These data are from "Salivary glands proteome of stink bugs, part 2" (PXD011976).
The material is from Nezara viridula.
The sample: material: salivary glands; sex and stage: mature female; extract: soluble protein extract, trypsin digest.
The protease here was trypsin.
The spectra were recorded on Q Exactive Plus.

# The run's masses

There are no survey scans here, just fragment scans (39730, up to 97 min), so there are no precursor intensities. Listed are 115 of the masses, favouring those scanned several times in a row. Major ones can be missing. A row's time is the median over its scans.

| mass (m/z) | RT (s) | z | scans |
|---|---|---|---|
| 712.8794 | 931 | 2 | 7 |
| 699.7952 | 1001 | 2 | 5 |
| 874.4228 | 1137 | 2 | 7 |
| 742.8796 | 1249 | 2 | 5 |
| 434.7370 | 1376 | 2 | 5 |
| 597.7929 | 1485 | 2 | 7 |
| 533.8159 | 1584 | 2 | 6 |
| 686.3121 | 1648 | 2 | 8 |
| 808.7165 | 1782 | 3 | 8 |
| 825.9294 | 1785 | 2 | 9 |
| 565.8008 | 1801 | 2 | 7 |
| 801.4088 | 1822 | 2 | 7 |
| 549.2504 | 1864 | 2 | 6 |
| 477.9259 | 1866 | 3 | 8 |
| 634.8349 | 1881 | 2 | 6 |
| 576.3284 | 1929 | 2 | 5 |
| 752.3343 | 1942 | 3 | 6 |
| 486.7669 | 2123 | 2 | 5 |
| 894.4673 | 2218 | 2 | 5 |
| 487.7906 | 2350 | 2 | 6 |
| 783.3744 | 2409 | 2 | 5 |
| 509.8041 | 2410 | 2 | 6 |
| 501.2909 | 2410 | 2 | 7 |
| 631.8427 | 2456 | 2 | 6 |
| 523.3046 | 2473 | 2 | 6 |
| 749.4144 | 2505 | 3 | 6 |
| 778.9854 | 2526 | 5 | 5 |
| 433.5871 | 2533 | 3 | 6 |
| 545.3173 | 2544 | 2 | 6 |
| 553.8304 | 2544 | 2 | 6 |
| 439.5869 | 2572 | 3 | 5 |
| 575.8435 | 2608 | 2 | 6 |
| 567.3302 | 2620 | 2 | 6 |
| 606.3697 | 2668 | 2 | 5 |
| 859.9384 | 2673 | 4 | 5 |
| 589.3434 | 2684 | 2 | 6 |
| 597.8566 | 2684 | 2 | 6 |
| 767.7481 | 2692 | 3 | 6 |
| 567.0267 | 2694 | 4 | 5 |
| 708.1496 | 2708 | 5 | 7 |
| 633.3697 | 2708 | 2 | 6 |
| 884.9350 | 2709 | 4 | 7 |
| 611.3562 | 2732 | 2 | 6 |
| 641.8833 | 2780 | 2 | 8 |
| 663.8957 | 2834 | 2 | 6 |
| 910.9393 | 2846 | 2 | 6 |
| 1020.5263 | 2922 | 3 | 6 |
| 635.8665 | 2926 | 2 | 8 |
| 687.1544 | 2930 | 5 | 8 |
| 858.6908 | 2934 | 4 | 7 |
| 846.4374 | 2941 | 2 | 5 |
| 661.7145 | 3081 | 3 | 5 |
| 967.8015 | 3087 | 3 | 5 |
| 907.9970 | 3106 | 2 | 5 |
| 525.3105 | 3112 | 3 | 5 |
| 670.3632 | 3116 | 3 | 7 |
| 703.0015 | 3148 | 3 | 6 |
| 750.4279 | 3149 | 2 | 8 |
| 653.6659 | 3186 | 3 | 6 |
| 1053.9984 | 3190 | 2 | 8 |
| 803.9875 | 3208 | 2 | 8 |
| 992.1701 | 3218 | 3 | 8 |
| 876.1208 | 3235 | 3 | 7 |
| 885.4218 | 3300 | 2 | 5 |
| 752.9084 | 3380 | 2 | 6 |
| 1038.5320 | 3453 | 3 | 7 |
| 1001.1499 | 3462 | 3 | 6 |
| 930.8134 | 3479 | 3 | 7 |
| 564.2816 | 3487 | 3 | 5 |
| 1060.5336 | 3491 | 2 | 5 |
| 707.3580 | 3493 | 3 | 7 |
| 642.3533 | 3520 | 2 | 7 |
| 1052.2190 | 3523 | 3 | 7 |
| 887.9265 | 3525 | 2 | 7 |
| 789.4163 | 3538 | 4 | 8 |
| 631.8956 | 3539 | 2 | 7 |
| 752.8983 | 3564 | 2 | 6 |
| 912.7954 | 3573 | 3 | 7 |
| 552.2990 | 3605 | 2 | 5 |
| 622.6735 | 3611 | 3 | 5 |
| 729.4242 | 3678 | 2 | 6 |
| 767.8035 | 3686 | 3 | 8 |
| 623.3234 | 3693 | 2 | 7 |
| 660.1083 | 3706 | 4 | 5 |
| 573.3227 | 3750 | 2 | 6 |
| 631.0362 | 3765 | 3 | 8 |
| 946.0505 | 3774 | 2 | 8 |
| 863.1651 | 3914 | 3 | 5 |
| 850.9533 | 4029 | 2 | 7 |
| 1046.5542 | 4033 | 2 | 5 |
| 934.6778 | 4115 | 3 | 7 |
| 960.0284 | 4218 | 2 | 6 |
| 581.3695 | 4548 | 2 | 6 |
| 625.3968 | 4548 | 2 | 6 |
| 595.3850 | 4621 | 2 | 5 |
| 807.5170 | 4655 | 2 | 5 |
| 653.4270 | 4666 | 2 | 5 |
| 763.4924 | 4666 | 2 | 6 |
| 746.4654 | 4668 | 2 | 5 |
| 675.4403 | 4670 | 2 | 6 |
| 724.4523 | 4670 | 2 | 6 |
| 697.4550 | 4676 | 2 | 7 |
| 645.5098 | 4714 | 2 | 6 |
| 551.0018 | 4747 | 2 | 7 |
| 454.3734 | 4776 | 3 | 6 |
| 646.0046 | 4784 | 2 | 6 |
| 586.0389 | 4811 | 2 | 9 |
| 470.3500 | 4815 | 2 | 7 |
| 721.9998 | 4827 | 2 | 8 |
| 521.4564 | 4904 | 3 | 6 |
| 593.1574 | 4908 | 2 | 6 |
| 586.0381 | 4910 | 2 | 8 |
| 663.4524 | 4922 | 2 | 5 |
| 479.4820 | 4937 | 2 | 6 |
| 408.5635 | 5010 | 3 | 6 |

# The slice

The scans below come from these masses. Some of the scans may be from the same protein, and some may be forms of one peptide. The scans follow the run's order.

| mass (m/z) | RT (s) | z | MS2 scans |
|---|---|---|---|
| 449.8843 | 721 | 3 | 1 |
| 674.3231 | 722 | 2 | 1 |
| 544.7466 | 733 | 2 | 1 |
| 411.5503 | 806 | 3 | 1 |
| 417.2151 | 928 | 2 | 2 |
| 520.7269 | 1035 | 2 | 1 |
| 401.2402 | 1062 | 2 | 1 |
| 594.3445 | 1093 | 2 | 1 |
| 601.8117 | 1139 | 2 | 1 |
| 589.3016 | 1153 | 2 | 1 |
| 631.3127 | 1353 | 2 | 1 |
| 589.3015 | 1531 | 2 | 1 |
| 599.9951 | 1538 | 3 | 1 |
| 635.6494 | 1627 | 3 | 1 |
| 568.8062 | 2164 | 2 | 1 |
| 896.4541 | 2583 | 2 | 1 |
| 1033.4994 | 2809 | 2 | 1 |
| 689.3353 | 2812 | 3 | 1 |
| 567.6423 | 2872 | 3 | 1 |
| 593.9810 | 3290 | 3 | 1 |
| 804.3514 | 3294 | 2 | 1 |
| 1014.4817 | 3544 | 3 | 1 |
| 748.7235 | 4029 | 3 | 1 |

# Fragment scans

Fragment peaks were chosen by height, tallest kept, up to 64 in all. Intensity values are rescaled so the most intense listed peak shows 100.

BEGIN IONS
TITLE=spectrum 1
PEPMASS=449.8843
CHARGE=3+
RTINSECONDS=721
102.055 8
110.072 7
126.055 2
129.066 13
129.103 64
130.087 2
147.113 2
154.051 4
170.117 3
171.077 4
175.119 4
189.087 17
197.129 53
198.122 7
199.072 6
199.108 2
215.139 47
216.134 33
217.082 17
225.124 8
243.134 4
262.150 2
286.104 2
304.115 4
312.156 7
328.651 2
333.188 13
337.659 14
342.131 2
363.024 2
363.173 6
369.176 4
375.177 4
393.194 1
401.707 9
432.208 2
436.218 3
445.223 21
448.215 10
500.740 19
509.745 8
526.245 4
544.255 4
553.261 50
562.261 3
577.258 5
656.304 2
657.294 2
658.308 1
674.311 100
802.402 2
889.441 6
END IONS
Top hit: EISESKPEDASR
Chance of being right: 0.99
Assignments:
- a1, 102.055
- y1, 175.119
- internal-SE-CO, 189.087
- internal-SK-H2O, 198.122
- internal-SE-H2O, 199.072
- a2, 215.139
- internal-SK, 216.134
- internal-SE, 217.082
- b2-H2O, 225.124
- b2, 243.134
- y2, 262.150
- internal-SES-H2O, 286.104
- internal-SES, 304.115
- b3-H2O, 312.156
- y6-H2O++, 328.651
- y3, 333.188
- y6++, 337.659
- internal-PED, 342.131
- y10+++, 369.176
- y7-NH3++, 393.194
- y7++, 401.707
- internal-SESK, 432.208
- y8-H2O++, 436.218
- y8++, 445.223
- y4, 448.215
- y9-H2O++, 500.740
- y9++, 509.745
- y10-H2O++, 544.255
- y10++, 553.261
- y5, 577.258
- y6-H2O, 656.304
- y6, 674.311
- y7, 802.402
- y8, 889.441

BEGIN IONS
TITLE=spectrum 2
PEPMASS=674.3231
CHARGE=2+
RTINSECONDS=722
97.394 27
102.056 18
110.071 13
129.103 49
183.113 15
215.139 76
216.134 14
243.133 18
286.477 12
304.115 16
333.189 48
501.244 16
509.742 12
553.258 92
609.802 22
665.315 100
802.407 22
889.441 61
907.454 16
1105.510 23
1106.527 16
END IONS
Same neutral mass as scan 1, in a different charge state and at about the same time. Recurring here: that scan's b2, y3, y7, y8, y9++ and y10++.
Top hit: EISESKPEDASR
Chance of being right: 0.99
Assignments:
- a1, 102.056
- a2, 215.139
- internal-SK, 216.134
- b2, 243.133
- internal-SES, 304.115
- y3, 333.189
- y9++, 509.742
- y10++, 553.258
- y11++, 609.802
- p-H2O++, 665.315
- y7, 802.407
- y8, 889.441
- y10, 1105.510

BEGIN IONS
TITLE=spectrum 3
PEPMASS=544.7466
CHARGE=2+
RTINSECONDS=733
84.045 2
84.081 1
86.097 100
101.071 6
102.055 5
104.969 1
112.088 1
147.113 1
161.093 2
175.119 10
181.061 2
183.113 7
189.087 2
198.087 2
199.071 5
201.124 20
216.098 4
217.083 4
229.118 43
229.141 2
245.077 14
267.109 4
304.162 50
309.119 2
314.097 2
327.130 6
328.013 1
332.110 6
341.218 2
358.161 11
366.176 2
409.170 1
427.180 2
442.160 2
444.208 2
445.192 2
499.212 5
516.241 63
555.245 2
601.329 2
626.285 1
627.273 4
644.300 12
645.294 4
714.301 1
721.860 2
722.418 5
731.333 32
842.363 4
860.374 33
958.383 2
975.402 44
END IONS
Top hit: IDESQPDER
Chance of being right: 0.99
Assignments:
- Imm-E-H2O, 84.045
- Imm-L/I, 86.097
- Imm-Q, 101.071
- Imm-E, 102.055
- Imm-R-NH3, 112.088
- y1, 175.119
- internal-ES-CO, 189.087
- internal-SQ-H2O, 198.087
- internal-ES-H2O, 199.071
- a2, 201.124
- internal-SQ, 216.098
- internal-ES, 217.083
- b2, 229.118
- internal-DE, 245.077
- y2, 304.162
- internal-DES-H2O, 314.097
- internal-DES, 332.110
- b3, 358.161
- b4-H2O, 427.180
- b4, 445.192
- y4-NH3, 499.212
- y4, 516.241
- b5-H2O, 555.245
- y5-H2O, 626.285
- y5-NH3, 627.273
- y5, 644.300
- y6-NH3, 714.301
- y6, 731.333
- y7-H2O, 842.363
- y7, 860.374
- y8-NH3, 958.383
- y8, 975.402

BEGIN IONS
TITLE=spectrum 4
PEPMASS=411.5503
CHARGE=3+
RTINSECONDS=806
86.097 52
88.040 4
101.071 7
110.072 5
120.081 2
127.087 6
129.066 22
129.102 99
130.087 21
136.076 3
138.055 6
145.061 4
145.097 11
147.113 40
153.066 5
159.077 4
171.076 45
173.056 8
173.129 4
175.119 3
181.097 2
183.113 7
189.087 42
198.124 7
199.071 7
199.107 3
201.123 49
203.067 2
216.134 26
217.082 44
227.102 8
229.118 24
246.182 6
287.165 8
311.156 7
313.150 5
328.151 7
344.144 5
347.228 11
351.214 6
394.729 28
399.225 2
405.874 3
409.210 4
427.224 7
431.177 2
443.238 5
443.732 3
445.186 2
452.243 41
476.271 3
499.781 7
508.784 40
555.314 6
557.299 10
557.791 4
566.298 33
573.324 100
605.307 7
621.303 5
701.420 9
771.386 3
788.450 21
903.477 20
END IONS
Top hit: TDLDSKPETVK
Chance of being right: 0.99
Assignments:
- Imm-L/I, 86.097
- Imm-D, 88.040
- y1-H2O, 129.102
- y1-NH3, 130.087
- y1, 147.113
- internal-TV-CO, 173.129
- internal-TV-H2O, 183.113
- a2, 189.087
- internal-SK-H2O, 198.124
- b2-H2O, 199.071
- internal-PE-CO, 199.107
- internal-TV, 201.123
- internal-DS, 203.067
- internal-SK, 216.134
- b2, 217.082
- internal-PE, 227.102
- internal-DL, 229.118
- y2, 246.182
- y5++, 287.165
- internal-PET, 328.151
- internal-DLD, 344.144
- y3, 347.228
- y6++, 351.214
- y7++, 394.729
- p-NH3+++, 405.874
- internal-DLDS, 431.177
- y8-H2O++, 443.238
- y8-NH3++, 443.732
- y8++, 452.243
- y4, 476.271
- y9-H2O++, 499.781
- y9++, 508.784
- y5-H2O, 555.314
- y10++, 566.298
- y5, 573.324
- y6, 701.420
- y7, 788.450
- y8, 903.477

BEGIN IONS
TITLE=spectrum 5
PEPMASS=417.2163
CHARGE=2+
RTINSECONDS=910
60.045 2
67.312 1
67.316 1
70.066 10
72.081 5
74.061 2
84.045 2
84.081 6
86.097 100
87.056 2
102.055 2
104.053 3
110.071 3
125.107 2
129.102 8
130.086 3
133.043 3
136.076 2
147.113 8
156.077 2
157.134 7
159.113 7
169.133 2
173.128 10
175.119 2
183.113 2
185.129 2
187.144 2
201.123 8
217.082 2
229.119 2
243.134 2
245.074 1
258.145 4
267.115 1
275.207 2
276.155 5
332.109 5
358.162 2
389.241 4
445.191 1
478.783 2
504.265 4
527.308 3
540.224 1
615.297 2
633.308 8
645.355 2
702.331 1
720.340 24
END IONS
Top hit: LSEDLEK
Chance of being right: 0.99
Assignments:
- Imm-S, 60.045
- Imm-E-H2O, 84.045
- Imm-K-NH3, 84.081
- Imm-L/I, 86.097
- Imm-E, 102.055
- y1-H2O, 129.102
- y1-NH3, 130.086
- y1, 147.113
- a2, 173.128
- b2-H2O, 183.113
- b2, 201.123
- internal-SE, 217.082
- internal-DL, 229.119
- internal-LE, 243.134
- internal-ED, 245.074
- y2-H2O, 258.145
- y2, 276.155
- internal-SED, 332.109
- internal-EDL, 358.162
- y3, 389.241
- b4, 445.191
- y4, 504.265
- y5-H2O, 615.297
- y5, 633.308
- y6-H2O, 702.331
- y6, 720.340

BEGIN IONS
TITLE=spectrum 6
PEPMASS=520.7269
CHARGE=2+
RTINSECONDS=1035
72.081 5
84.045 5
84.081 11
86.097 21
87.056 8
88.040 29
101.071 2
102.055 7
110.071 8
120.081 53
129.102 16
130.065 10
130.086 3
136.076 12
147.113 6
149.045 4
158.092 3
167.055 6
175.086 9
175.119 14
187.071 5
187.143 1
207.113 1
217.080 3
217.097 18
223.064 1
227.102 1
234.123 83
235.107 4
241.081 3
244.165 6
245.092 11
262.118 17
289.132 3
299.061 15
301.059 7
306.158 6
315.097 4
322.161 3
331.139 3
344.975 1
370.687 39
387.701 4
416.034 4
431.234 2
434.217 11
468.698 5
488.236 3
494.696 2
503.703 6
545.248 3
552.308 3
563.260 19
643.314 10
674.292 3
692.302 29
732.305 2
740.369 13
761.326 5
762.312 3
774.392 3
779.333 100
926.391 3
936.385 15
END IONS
Top hit: NFSEEQMR
Chance of being right: 0.99
Assignments:
- Imm-E-H2O, 84.045
- a1, 87.056
- Imm-Q, 101.071
- Imm-E, 102.055
- Imm-F, 120.081
- y1-NH3, 158.092
- y1, 175.119
- internal-FS-CO, 207.113
- internal-SE, 217.080
- internal-FS-H2O, 217.097
- a2, 234.123
- internal-FS, 235.107
- b2-NH3, 245.092
- b2, 262.118
- y2-NH3, 289.132
- y2, 306.158
- b3-H2O, 331.139
- y3, 434.217
- y4-H2O, 545.248
- y4, 563.260
- y5-H2O, 674.292
- y5, 692.302
- y6-H2O, 761.326
- y6-NH3, 762.312
- y6, 779.333

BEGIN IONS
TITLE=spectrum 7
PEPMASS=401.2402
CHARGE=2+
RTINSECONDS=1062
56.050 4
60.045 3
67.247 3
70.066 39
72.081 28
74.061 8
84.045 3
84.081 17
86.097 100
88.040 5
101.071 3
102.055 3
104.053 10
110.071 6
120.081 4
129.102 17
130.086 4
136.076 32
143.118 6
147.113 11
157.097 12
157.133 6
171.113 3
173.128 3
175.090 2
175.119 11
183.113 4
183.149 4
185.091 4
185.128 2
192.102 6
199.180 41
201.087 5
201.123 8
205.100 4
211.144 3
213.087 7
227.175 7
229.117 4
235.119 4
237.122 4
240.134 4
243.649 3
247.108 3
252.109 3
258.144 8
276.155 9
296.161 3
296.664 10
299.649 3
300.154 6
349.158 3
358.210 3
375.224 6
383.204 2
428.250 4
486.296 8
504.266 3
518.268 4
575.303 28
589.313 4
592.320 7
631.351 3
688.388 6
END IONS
Top hit: LIAEVEK
Chance of being right: 0.95
Assignments:
- Imm-V, 72.081
- Imm-E-H2O, 84.045
- Imm-K-NH3, 84.081
- Imm-L/I, 86.097
- Imm-E, 102.055
- y1-H2O, 129.102
- y1-NH3, 130.086
- y1, 147.113
- internal-IA-CO, 157.133
- internal-IA, 185.128
- a2, 199.180
- internal-AE, 201.087
- internal-EV-CO, 201.123
- b2, 227.175
- internal-EV, 229.117
- y2-H2O, 258.144
- y2, 276.155
- internal-AEV, 300.154
- y3, 375.224
- y4, 504.266
- y5, 575.303
- y6, 688.388

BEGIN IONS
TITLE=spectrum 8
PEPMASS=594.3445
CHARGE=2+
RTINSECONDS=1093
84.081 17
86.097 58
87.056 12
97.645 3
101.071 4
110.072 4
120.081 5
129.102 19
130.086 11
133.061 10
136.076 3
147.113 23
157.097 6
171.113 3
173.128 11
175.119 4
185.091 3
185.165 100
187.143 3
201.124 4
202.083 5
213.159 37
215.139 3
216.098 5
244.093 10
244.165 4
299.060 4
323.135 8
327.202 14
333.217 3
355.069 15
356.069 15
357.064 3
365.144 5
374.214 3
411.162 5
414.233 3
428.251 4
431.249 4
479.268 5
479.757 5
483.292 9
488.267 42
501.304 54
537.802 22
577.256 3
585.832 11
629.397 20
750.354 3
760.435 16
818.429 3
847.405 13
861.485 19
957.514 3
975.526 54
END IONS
Top hit: LVNTMKPGSIK
Chance of being right: 0.99
Assignments:
- Imm-K-NH3, 84.081
- Imm-L/I, 86.097
- Imm-N, 87.056
- y1-H2O, 129.102
- y1-NH3, 130.086
- y1, 147.113
- internal-SI-CO, 173.128
- a2, 185.165
- internal-SI, 201.124
- b2, 213.159
- internal-NT, 216.098
- b3, 327.202
- b4, 428.251
- y8++, 431.249
- y9-NH3++, 479.757
- y5-H2O, 483.292
- y9++, 488.267
- y5, 501.304
- y10++, 537.802
- p-NH3++, 585.832
- y6, 629.397
- y7, 760.435
- y8, 861.485
- y9-H2O, 957.514
- y9, 975.526

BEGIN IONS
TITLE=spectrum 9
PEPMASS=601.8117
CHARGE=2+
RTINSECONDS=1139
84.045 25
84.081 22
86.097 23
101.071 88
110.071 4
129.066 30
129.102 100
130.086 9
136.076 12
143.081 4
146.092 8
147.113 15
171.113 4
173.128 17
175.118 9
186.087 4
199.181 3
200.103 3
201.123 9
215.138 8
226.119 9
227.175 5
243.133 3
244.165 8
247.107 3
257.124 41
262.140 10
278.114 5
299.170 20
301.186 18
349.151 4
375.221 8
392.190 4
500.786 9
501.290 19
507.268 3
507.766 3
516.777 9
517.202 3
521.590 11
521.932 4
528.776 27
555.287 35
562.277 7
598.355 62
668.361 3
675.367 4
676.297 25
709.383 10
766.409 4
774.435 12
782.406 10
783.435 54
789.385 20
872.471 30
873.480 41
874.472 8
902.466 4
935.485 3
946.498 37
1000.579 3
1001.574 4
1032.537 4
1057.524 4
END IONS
Top hit: GAQYGQPSIGPK
Chance of being right: 0.99
Assignments:
- Imm-Q-NH3, 84.045
- Imm-K-NH3, 84.081
- Imm-L/I, 86.097
- a2, 101.071
- b2, 129.066
- y1-H2O, 129.102
- y1-NH3, 130.086
- Imm-Y, 136.076
- y1, 147.113
- internal-SI-CO, 173.128
- internal-GQ, 186.087
- internal-AQ, 200.103
- internal-SI, 201.123
- internal-QP, 226.119
- y2, 244.165
- b3, 257.124
- y3, 301.186
- internal-QYG, 349.151
- y10-H2O++, 528.776
- y6, 598.355
- y7-NH3, 709.383
- y8-NH3, 766.409
- y8, 783.435
- y9, 946.498
- y10-NH3, 1057.524
Probably mixed in: VAQILGSGGNER, 2+, precursor 600.82. Ions: b2 171.113, y1 175.118, b3 299.170, y7 676.297, y8 789.385, y9 902.466

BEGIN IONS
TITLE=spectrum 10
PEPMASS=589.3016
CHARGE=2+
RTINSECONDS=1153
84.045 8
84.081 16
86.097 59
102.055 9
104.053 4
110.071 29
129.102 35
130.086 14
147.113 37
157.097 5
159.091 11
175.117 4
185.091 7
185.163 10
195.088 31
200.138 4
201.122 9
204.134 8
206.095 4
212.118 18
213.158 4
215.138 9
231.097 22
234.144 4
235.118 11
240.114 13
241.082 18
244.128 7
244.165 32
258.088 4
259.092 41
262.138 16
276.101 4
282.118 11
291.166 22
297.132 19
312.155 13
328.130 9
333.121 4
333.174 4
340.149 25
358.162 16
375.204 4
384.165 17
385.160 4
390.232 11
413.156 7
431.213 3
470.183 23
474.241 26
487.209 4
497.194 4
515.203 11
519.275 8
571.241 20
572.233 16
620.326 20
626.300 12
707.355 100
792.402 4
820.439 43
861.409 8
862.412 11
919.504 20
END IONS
Top hit: EEVISTEVSGK
Chance of being right: 0.99
Assignments:
- Imm-E-H2O, 84.045
- Imm-K-NH3, 84.081
- Imm-L/I, 86.097
- a1, 102.055
- y1-H2O, 129.102
- y1-NH3, 130.086
- y1, 147.113
- internal-VI-CO, 185.163
- internal-IS, 201.122
- y2, 204.134
- internal-VI, 213.158
- a2, 231.097
- b2-H2O, 241.082
- internal-VSG, 244.128
- b2, 259.092
- y3, 291.166
- b3-H2O, 340.149
- b3, 358.162
- y4, 390.232
- internal-ISTE, 431.213
- y5, 519.275
- y6, 620.326
- y7, 707.355
- y8, 820.439
- y9, 919.504

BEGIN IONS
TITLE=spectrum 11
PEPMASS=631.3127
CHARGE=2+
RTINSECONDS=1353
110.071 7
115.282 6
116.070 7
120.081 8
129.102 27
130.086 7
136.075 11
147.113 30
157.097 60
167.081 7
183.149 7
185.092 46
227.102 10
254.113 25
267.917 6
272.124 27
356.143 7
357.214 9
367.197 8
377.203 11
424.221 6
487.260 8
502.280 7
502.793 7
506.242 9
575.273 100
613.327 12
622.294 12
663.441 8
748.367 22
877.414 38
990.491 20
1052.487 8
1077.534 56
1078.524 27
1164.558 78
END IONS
Top hit: PSSIEEIETEK
Chance of being right: 0.99
Assignments:
- y1-H2O, 129.102
- y1-NH3, 130.086
- y1, 147.113
- a2, 157.097
- b2-H2O, 167.081
- b2, 185.092
- b3-H2O, 254.113
- b3, 272.124
- b4-H2O, 367.197
- y3, 377.203
- y4, 506.242
- y6, 748.367
- y7, 877.414
- y8, 990.491
- y9, 1077.534
- y10, 1164.558

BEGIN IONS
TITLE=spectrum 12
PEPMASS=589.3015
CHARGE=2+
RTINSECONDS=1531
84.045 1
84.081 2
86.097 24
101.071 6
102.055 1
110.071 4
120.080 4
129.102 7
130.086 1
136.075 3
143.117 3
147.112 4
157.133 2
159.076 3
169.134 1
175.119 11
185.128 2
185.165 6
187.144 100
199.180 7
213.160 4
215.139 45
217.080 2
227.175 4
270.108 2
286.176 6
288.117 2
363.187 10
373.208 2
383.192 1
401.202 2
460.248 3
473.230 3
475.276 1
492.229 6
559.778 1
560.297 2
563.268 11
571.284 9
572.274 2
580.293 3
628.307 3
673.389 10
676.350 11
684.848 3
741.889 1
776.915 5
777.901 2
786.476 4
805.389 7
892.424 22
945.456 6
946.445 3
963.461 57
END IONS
Top hit: TLASEIAESEK
Chance of being right: 0.99
Assignments:
- Imm-E-H2O, 84.045
- Imm-K-NH3, 84.081
- Imm-L/I, 86.097
- Imm-E, 102.055
- y1-H2O, 129.102
- y1-NH3, 130.086
- y1, 147.112
- internal-LA-CO, 157.133
- internal-AS, 159.076
- internal-LA, 185.128
- a2, 187.144
- b2, 215.139
- internal-SE, 217.080
- internal-ASE-H2O, 270.108
- b3, 286.176
- internal-ASE, 288.117
- y3, 363.187
- b4, 373.208
- internal-LASE, 401.202
- y9-H2O++, 473.230
- y4, 492.229
- y5, 563.268
- p-H2O++, 580.293
- y6, 676.350
- y7, 805.389
- y8, 892.424
- y9-H2O, 945.456
- y9, 963.461

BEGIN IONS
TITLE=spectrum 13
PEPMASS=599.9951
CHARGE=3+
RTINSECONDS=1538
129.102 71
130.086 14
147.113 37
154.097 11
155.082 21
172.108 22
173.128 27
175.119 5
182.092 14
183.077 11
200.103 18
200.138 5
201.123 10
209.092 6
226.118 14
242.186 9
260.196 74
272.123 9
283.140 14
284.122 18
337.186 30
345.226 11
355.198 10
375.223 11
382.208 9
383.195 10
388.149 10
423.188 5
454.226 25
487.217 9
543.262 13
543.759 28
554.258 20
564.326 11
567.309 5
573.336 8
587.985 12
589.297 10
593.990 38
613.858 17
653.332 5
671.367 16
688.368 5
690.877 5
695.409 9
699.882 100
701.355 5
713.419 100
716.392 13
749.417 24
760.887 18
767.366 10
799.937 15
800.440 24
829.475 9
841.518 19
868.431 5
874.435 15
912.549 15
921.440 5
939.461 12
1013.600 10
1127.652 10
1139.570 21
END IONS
Top hit: QATVGDVNTAKPGALDLK
Chance of being right: 0.99
Assignments:
- y1-H2O, 129.102
- y1-NH3, 130.086
- y1, 147.113
- internal-PG, 155.082
- a2, 172.108
- internal-TV-CO, 173.128
- b2-H2O, 182.092
- b2-NH3, 183.077
- b2, 200.103
- internal-AK, 200.138
- internal-TV, 201.123
- internal-PGA, 226.118
- y2-H2O, 242.186
- y2, 260.196
- internal-VGD, 272.123
- b3-H2O, 283.140
- b3-NH3, 284.122
- y3, 375.223
- b4-H2O, 382.208
- b4-NH3, 383.195
- internal-PGALD, 454.226
- b6-H2O, 554.258
- y11++, 564.326
- internal-PGALDL, 567.309
- p-H2O+++, 593.990
- y12++, 613.858
- y13++, 671.367
- y14-H2O++, 690.877
- y7-H2O, 695.409
- y14++, 699.882
- y7, 713.419
- y15++, 749.417
- b16-H2O++, 760.887
- b8-H2O, 767.366
- y16++, 799.937
- y16++ isotope, 800.440
- y8, 841.518
- y9, 912.549
- b10-H2O, 939.461
- y10, 1013.600

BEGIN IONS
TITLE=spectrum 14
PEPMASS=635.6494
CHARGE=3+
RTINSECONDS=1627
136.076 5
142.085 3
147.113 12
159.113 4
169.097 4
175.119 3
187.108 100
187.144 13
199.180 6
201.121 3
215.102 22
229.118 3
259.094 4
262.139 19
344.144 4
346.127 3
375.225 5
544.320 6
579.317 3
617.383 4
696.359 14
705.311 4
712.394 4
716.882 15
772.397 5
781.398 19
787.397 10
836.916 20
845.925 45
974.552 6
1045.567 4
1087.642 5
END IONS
Top hit: DVEETEDIKETQLIDK
Chance of being right: 0.99
Assignments:
- y1, 147.113
- a2, 187.108
- internal-VE-CO, 201.121
- b2, 215.102
- internal-VE, 229.118
- internal-EE, 259.094
- y2, 262.139
- b3, 344.144
- internal-TED, 346.127
- y3, 375.225
- y9++, 544.320
- y12++, 716.882
- y13-H2O++, 772.397
- y13++, 781.398
- y14-H2O++, 836.916
- y14++, 845.925
- y8, 974.552
- y9, 1087.642

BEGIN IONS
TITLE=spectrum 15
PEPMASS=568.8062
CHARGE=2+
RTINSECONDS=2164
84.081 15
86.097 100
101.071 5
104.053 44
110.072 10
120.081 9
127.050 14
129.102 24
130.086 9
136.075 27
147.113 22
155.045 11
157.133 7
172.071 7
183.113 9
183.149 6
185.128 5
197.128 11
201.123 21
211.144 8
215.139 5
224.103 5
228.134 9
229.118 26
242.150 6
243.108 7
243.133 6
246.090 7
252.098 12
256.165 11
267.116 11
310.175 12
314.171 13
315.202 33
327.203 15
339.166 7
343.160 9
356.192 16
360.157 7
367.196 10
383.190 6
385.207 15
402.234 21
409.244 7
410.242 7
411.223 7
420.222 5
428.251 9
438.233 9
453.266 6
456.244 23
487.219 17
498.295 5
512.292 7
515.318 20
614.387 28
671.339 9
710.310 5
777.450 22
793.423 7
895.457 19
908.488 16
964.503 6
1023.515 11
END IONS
Top hit: LDMYVLSPAK
Chance of being right: 0.99
Assignments:
- Imm-K-NH3, 84.081
- Imm-L/I, 86.097
- Imm-M, 104.053
- y1-H2O, 129.102
- y1-NH3, 130.086
- Imm-Y, 136.075
- y1, 147.113
- a2, 201.123
- b2, 229.118
- y3, 315.202
- b3, 360.157
- y4-NH3, 385.207
- y4, 402.234
- y5-NH3, 498.295
- y5, 515.318
- y6, 614.387
- y7, 777.450
- y8, 908.488
- y9, 1023.515

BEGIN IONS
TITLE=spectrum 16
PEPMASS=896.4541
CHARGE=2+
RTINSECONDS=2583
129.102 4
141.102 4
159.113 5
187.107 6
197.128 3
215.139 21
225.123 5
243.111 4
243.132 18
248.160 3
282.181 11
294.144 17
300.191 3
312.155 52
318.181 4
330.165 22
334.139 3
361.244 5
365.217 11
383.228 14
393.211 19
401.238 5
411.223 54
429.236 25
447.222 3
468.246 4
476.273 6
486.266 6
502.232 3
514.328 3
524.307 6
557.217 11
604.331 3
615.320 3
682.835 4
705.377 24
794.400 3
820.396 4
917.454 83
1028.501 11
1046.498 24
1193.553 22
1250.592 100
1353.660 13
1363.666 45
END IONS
Top hit: ELSVIGFEPDTGADLTK
Chance of being right: 0.99
Assignments:
- y1-H2O, 129.102
- internal-SV-CO, 159.113
- internal-SV, 187.107
- a2, 215.139
- b2-H2O, 225.123
- b2, 243.132
- y2, 248.160
- internal-LSV-H2O, 282.181
- internal-LSV, 300.191
- b3-H2O, 312.155
- internal-IGF, 318.181
- b3, 330.165
- internal-GFE, 334.139
- y3, 361.244
- a4, 401.238
- b4-H2O, 411.223
- b4, 429.236
- internal-IGFE, 447.222
- y4, 476.273
- b5-H2O, 524.307
- internal-PDTGAD, 557.217
- y6, 604.331
- y7, 705.377
- y8, 820.396
- y9, 917.454
- y10-H2O, 1028.501
- y10, 1046.498
- y11, 1193.553
- y12, 1250.592
- y13, 1363.666

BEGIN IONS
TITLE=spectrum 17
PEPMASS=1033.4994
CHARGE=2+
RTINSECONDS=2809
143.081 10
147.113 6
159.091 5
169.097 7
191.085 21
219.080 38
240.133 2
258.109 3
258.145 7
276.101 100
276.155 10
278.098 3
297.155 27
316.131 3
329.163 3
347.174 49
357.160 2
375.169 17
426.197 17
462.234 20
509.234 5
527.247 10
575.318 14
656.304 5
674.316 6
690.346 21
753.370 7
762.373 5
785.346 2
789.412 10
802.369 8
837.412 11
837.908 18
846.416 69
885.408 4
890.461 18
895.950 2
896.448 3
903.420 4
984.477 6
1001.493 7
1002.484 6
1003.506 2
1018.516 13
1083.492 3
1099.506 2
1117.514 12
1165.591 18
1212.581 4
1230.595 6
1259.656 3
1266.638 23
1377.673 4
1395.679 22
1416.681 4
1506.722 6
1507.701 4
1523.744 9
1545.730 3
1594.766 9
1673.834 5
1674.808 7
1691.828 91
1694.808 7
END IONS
Top hit: SMGVPAQETFQTVDLWEK
Chance of being right: 0.99
Assignments:
- y1, 147.113
- Imm-W, 159.091
- internal-PA, 169.097
- a2, 191.085
- b2, 219.080
- internal-QE, 258.109
- y2-H2O, 258.145
- b3, 276.101
- y2, 276.155
- internal-PAQ, 297.155
- internal-WE, 316.131
- a4, 347.174
- b4-H2O, 357.160
- b4, 375.169
- internal-PAQE, 426.197
- y3, 462.234
- internal-PAQET, 527.247
- y4, 575.318
- internal-PAQETF, 674.316
- y5, 690.346
- y12-H2O++, 753.370
- y12++, 762.373
- y6, 789.412
- y14-H2O++, 837.412
- y14-NH3++, 837.908
- y14++, 846.416
- y7, 890.461
- y15++, 895.950
- y15++ isotope, 896.448
- y8-NH3, 1001.493
- y8, 1018.516
- y9, 1165.591
- y10, 1266.638
- y11-H2O, 1377.673
- y11, 1395.679
- y12-NH3, 1506.722
- y12, 1523.744
- y13, 1594.766
- y14-NH3, 1674.808
- y14, 1691.828

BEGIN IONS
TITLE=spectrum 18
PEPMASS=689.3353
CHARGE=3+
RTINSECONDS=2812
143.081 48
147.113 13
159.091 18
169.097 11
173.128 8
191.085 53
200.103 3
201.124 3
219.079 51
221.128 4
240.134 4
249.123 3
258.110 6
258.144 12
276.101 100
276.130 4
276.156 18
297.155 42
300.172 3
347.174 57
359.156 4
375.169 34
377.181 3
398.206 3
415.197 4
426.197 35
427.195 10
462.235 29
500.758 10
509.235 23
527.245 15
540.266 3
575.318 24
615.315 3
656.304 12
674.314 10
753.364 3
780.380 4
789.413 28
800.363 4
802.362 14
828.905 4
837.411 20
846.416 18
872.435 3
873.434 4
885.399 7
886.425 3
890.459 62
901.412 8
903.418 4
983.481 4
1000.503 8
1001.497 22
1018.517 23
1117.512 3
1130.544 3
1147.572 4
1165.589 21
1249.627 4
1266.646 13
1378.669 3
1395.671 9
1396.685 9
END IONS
The same neutral mass as scan 17, at another charge and at about the same time. The peaks in common include scan 17's y4, y6, y7, y8, y9, y10, y11 and y14++.
Top hit: SMGVPAQETFQTVDLWEK
Chance of being right: 0.99
Assignments:
- y1, 147.113
- Imm-W, 159.091
- internal-PA, 169.097
- internal-TV-CO, 173.128
- a2, 191.085
- internal-AQ, 200.103
- internal-TV, 201.124
- b2, 219.079
- internal-TF-CO, 221.128
- internal-TF, 249.123
- internal-QE, 258.110
- y2-H2O, 258.144
- b3, 276.101
- y2, 276.156
- internal-PAQ, 297.155
- internal-LW, 300.172
- a4, 347.174
- internal-QET, 359.156
- b4, 375.169
- internal-TFQ, 377.181
- internal-DLW, 415.197
- internal-PAQE, 426.197
- y3, 462.235
- y8-H2O++, 500.758
- internal-PAQET, 527.245
- y4, 575.318
- internal-PAQETF, 674.314
- y12-H2O++, 753.364
- y6, 789.413
- b8, 800.363
- y14-H2O++, 837.411
- y14++, 846.416
- y7-NH3, 873.434
- y7, 890.459
- b9, 901.412
- y8-H2O, 1000.503
- y8-NH3, 1001.497
- y8, 1018.517
- y9-H2O, 1147.572
- y9, 1165.589
- y10, 1266.646
- y11, 1395.671
- y11 isotope, 1396.685

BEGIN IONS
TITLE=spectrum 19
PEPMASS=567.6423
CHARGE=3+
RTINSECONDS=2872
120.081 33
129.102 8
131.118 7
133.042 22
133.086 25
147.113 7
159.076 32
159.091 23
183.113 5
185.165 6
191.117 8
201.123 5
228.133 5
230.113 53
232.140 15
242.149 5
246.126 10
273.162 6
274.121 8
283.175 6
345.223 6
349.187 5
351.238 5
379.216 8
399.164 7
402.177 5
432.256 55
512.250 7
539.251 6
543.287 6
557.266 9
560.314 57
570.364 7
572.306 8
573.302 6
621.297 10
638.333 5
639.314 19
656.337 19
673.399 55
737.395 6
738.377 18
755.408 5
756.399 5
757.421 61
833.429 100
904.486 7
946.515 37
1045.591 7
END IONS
Top hit: QNLNSVVIC(+57.02)LQSLGR
Chance of being right: 0.99
Assignments:
- Imm-C(cam), 133.042
- internal-SL-H2O, 183.113
- internal-SL, 201.123
- internal-NL, 228.133
- y2, 232.140
- internal-LQ, 242.149
- internal-IC(+57.02)-CO, 246.126
- internal-IC(+57.02), 274.121
- y3, 345.223
- internal-C(+57.02)LQ, 402.177
- y4, 432.256
- b5-H2O, 539.251
- y5-NH3, 543.287
- b5, 557.266
- y5, 560.314
- b6-H2O, 638.333
- b6-NH3, 639.314
- b6, 656.337
- y6, 673.399
- b7-H2O, 737.395
- b7-NH3, 738.377
- b7, 755.408
- y7, 833.429
- y8, 946.515
- y9, 1045.591

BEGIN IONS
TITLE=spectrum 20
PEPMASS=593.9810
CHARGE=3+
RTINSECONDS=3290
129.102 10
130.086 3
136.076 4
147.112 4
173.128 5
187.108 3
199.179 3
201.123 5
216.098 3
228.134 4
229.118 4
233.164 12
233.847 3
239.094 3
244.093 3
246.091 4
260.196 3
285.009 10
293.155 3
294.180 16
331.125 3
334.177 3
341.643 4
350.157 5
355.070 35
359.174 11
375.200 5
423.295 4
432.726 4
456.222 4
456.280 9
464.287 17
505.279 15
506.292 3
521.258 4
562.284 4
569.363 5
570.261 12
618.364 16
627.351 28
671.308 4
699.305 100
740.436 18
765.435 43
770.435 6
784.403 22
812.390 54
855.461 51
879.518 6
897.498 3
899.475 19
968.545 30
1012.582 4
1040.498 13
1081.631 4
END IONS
Top hit: RPSDNELLDLYGLFK
Chance of being right: 0.99
Assignments:
- y1-H2O, 129.102
- y1-NH3, 130.086
- Imm-Y, 136.076
- y1, 147.112
- internal-LD-CO, 201.123
- internal-NE-CO, 216.098
- internal-LD, 229.118
- internal-NE, 244.093
- y2, 294.180
- internal-LYG, 334.177
- b6-NH3++, 341.643
- b6++, 350.157
- b4, 456.222
- y4, 464.287
- b5, 570.261
- y5, 627.351
- a6, 671.308
- b6, 699.305
- y6, 740.436
- b7, 812.390
- y7, 855.461
- y8, 968.545
- b9, 1040.498
- y9, 1081.631
Probably mixed in: KLDVLSNELFINMLK, 3+, precursor 593.00. Ions: y2 260.196, b4 456.280, y4 505.279, b5 569.363, y5 618.364, y6 765.435, b7 770.435

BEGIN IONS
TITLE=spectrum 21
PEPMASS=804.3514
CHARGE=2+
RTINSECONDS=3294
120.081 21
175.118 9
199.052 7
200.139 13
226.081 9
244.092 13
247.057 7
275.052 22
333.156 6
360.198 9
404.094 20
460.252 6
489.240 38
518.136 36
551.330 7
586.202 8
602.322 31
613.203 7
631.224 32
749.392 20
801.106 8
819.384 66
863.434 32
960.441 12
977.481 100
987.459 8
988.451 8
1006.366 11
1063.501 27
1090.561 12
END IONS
Top hit: C(+39.99)MENINNFLENAR
Chance of being right: 0.75
Other candidates: something unlisted (0.25)
Assignments:
- Imm-F, 120.081
- y1, 175.118
- internal-EN-H2O, 226.081
- internal-EN, 244.092
- a2, 247.057
- b2, 275.052
- y3, 360.198
- b3, 404.094
- y4, 489.240
- b4, 518.136
- y5, 602.322
- b5-H2O, 613.203
- b5, 631.224
- y6, 749.392
- y7, 863.434
- y8, 977.481
- b8, 1006.366
- y9, 1090.561

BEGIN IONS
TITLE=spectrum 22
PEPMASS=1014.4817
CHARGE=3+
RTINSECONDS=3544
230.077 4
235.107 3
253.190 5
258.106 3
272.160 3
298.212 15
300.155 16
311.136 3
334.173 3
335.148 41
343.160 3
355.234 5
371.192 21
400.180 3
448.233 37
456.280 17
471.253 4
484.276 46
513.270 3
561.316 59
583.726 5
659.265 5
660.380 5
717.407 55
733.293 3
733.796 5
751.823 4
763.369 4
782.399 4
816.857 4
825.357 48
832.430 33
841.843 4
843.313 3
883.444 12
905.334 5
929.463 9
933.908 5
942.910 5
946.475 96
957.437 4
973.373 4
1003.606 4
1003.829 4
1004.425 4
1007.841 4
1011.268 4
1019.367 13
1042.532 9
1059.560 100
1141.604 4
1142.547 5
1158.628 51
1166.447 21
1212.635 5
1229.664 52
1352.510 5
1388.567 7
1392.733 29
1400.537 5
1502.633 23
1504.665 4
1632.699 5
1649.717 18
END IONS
Top hit: AIIGEPSNTSGDMDNFYAVLNDGVLLC(+57.02)R
Chance of being right: 0.99
Assignments:
- internal-DN, 230.077
- internal-YA, 235.107
- b3, 298.212
- internal-IGE, 300.155
- internal-FY, 311.136
- internal-YAV, 334.173
- y2, 335.148
- internal-LND, 343.160
- b4, 355.234
- internal-PSNT, 400.180
- y3, 448.233
- a5, 456.280
- b5, 484.276
- y4, 561.316
- y5, 660.380
- y6, 717.407
- b8, 782.399
- y7, 832.430
- b9, 883.444
- y8, 946.475
- y9-NH3, 1042.532
- y9, 1059.560
- y10-NH3, 1141.604
- y10, 1158.628
- y11-NH3, 1212.635
- y11, 1229.664
- y12, 1392.733
- b15, 1502.633
- b16, 1649.717

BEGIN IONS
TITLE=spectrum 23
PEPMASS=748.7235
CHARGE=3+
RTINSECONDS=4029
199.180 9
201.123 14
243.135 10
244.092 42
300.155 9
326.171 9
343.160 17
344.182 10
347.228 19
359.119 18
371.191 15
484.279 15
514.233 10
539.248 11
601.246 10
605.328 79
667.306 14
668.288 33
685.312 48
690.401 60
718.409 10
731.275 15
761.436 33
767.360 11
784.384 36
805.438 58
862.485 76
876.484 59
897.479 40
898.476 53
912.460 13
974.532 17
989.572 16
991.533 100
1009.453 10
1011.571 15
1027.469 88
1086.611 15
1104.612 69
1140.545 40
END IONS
Top hit: QVAQEEVQDIIETATEIVTK
Chance of being right: 0.99
Assignments:
- internal-VT, 201.123
- internal-IE, 243.135
- internal-QD, 244.092
- internal-IET-H2O, 326.171
- internal-VQD, 343.160
- internal-IET, 344.182
- y3, 347.228
- b5-NH3, 539.248
- b6-H2O, 667.306
- b6-NH3, 668.288
- b6, 685.312
- y6, 690.401
- y7, 761.436
- b7-NH3, 767.360
- b7, 784.384
- y8, 862.485
- y9, 991.533
- b9-H2O, 1009.453
- b9, 1027.469
- y10-H2O, 1086.611
- y10, 1104.612
- b10, 1140.545

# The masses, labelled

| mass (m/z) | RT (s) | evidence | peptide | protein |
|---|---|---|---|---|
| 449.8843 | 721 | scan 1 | EISESKPEDASR | Microtubule-associated protein futsch (A0A9P0MW33) |
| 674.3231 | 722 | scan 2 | EISESKPEDASR | Microtubule-associated protein futsch (A0A9P0MW33) |
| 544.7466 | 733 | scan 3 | IDESQPDER | Microtubule-associated protein futsch (A0A9P0MW33) |
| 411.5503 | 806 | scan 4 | TDLDSKPETVK | Microtubule-associated protein futsch (A0A9P0MW33) |
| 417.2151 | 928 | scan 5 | LSEDLEK | Microtubule-associated protein futsch (A0A9P0MW33) |
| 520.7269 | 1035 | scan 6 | NFSEEQMR | Transgelin (A0A9P0HJH0) |
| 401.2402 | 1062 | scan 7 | LIAEVEK | Microtubule-associated protein futsch (A0A9P0MW33) |
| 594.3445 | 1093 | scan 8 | LVNTMKPGSIK | Transgelin (A0A9P0HJH0) |
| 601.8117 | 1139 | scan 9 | GAQYGQPSIGPK | Transgelin (A0A9P0HJH0) |
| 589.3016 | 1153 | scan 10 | EEVISTEVSGK | Microtubule-associated protein futsch (A0A9P0MW33) |
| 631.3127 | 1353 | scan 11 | PSSIEEIETEK | Microtubule-associated protein futsch (A0A9P0MW33) |
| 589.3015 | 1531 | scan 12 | TLASEIAESEK | Microtubule-associated protein futsch (A0A9P0MW33) |
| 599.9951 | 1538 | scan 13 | QATVGDVNTAKPGALDLK | ACB domain-containing protein (A0A9P0H6X0) |
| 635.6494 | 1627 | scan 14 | DVEETEDIKETQLIDK | Microtubule-associated protein futsch (A0A9P0MW33) |
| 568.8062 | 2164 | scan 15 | LDMYVLSPAK | Microtubule-associated protein futsch (A0A9P0MW33) |
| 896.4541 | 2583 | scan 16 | ELSVIGFEPDTGADLTK | Microtubule-associated protein futsch (A0A9P0MW33) |
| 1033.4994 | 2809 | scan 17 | SMGVPAQETFQTVDLWEK | Transgelin (A0A9P0HJH0) |
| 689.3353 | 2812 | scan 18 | SMGVPAQETFQTVDLWEK | Transgelin (A0A9P0HJH0) |
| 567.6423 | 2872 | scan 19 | QNLNSVVIC(+57.02)LQSLGR | Transgelin (A0A9P0HJH0) |
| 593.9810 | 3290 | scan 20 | RPSDNELLDLYGLFK | ACB domain-containing protein (A0A9P0H6X0) |
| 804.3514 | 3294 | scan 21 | C(+39.99)MENINNFLENAR (uncertain) | Transgelin (A0A9P0HJH0), if the peptide is right |
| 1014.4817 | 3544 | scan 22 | AIIGEPSNTSGDMDNFYAVLNDGVLLC(+57.02)R | Transgelin (A0A9P0HJH0) |
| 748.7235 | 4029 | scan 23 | QVAQEEVQDIIETATEIVTK | Microtubule-associated protein futsch (A0A9P0MW33) |

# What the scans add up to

- Scans 1, 2, 3, 4, 5, 7, 10, 11, 12, 14, 15, 16 and 23: 12 peptides of Microtubule-associated protein futsch (NEZAVI_LOCUS12962, A0A9P0MW33). These scans cover residues 388-397, 554-564, 758-769, 857-876, 916-924, 1182-1192, 1426-1436, 1553-1568, 1579-1589, 1629-1635, 1665-1671 and 1727-1743 of its 4923 residues.
- Scans 6, 8, 9, 17, 18, 19 and 22: 6 peptides of Transgelin (NEZAVI_LOCUS11602, A0A9P0HJH0). These scans cover residues 64-102, 126-158, 160-171 and 179-186 of its 215 residues. Scan 21 may belong here too.
- Scans 13 and 20: 2 peptides of ACB domain-containing protein (NEZAVI_LOCUS6541, A0A9P0H6X0). These scans cover residues 21-53 of its 88 residues.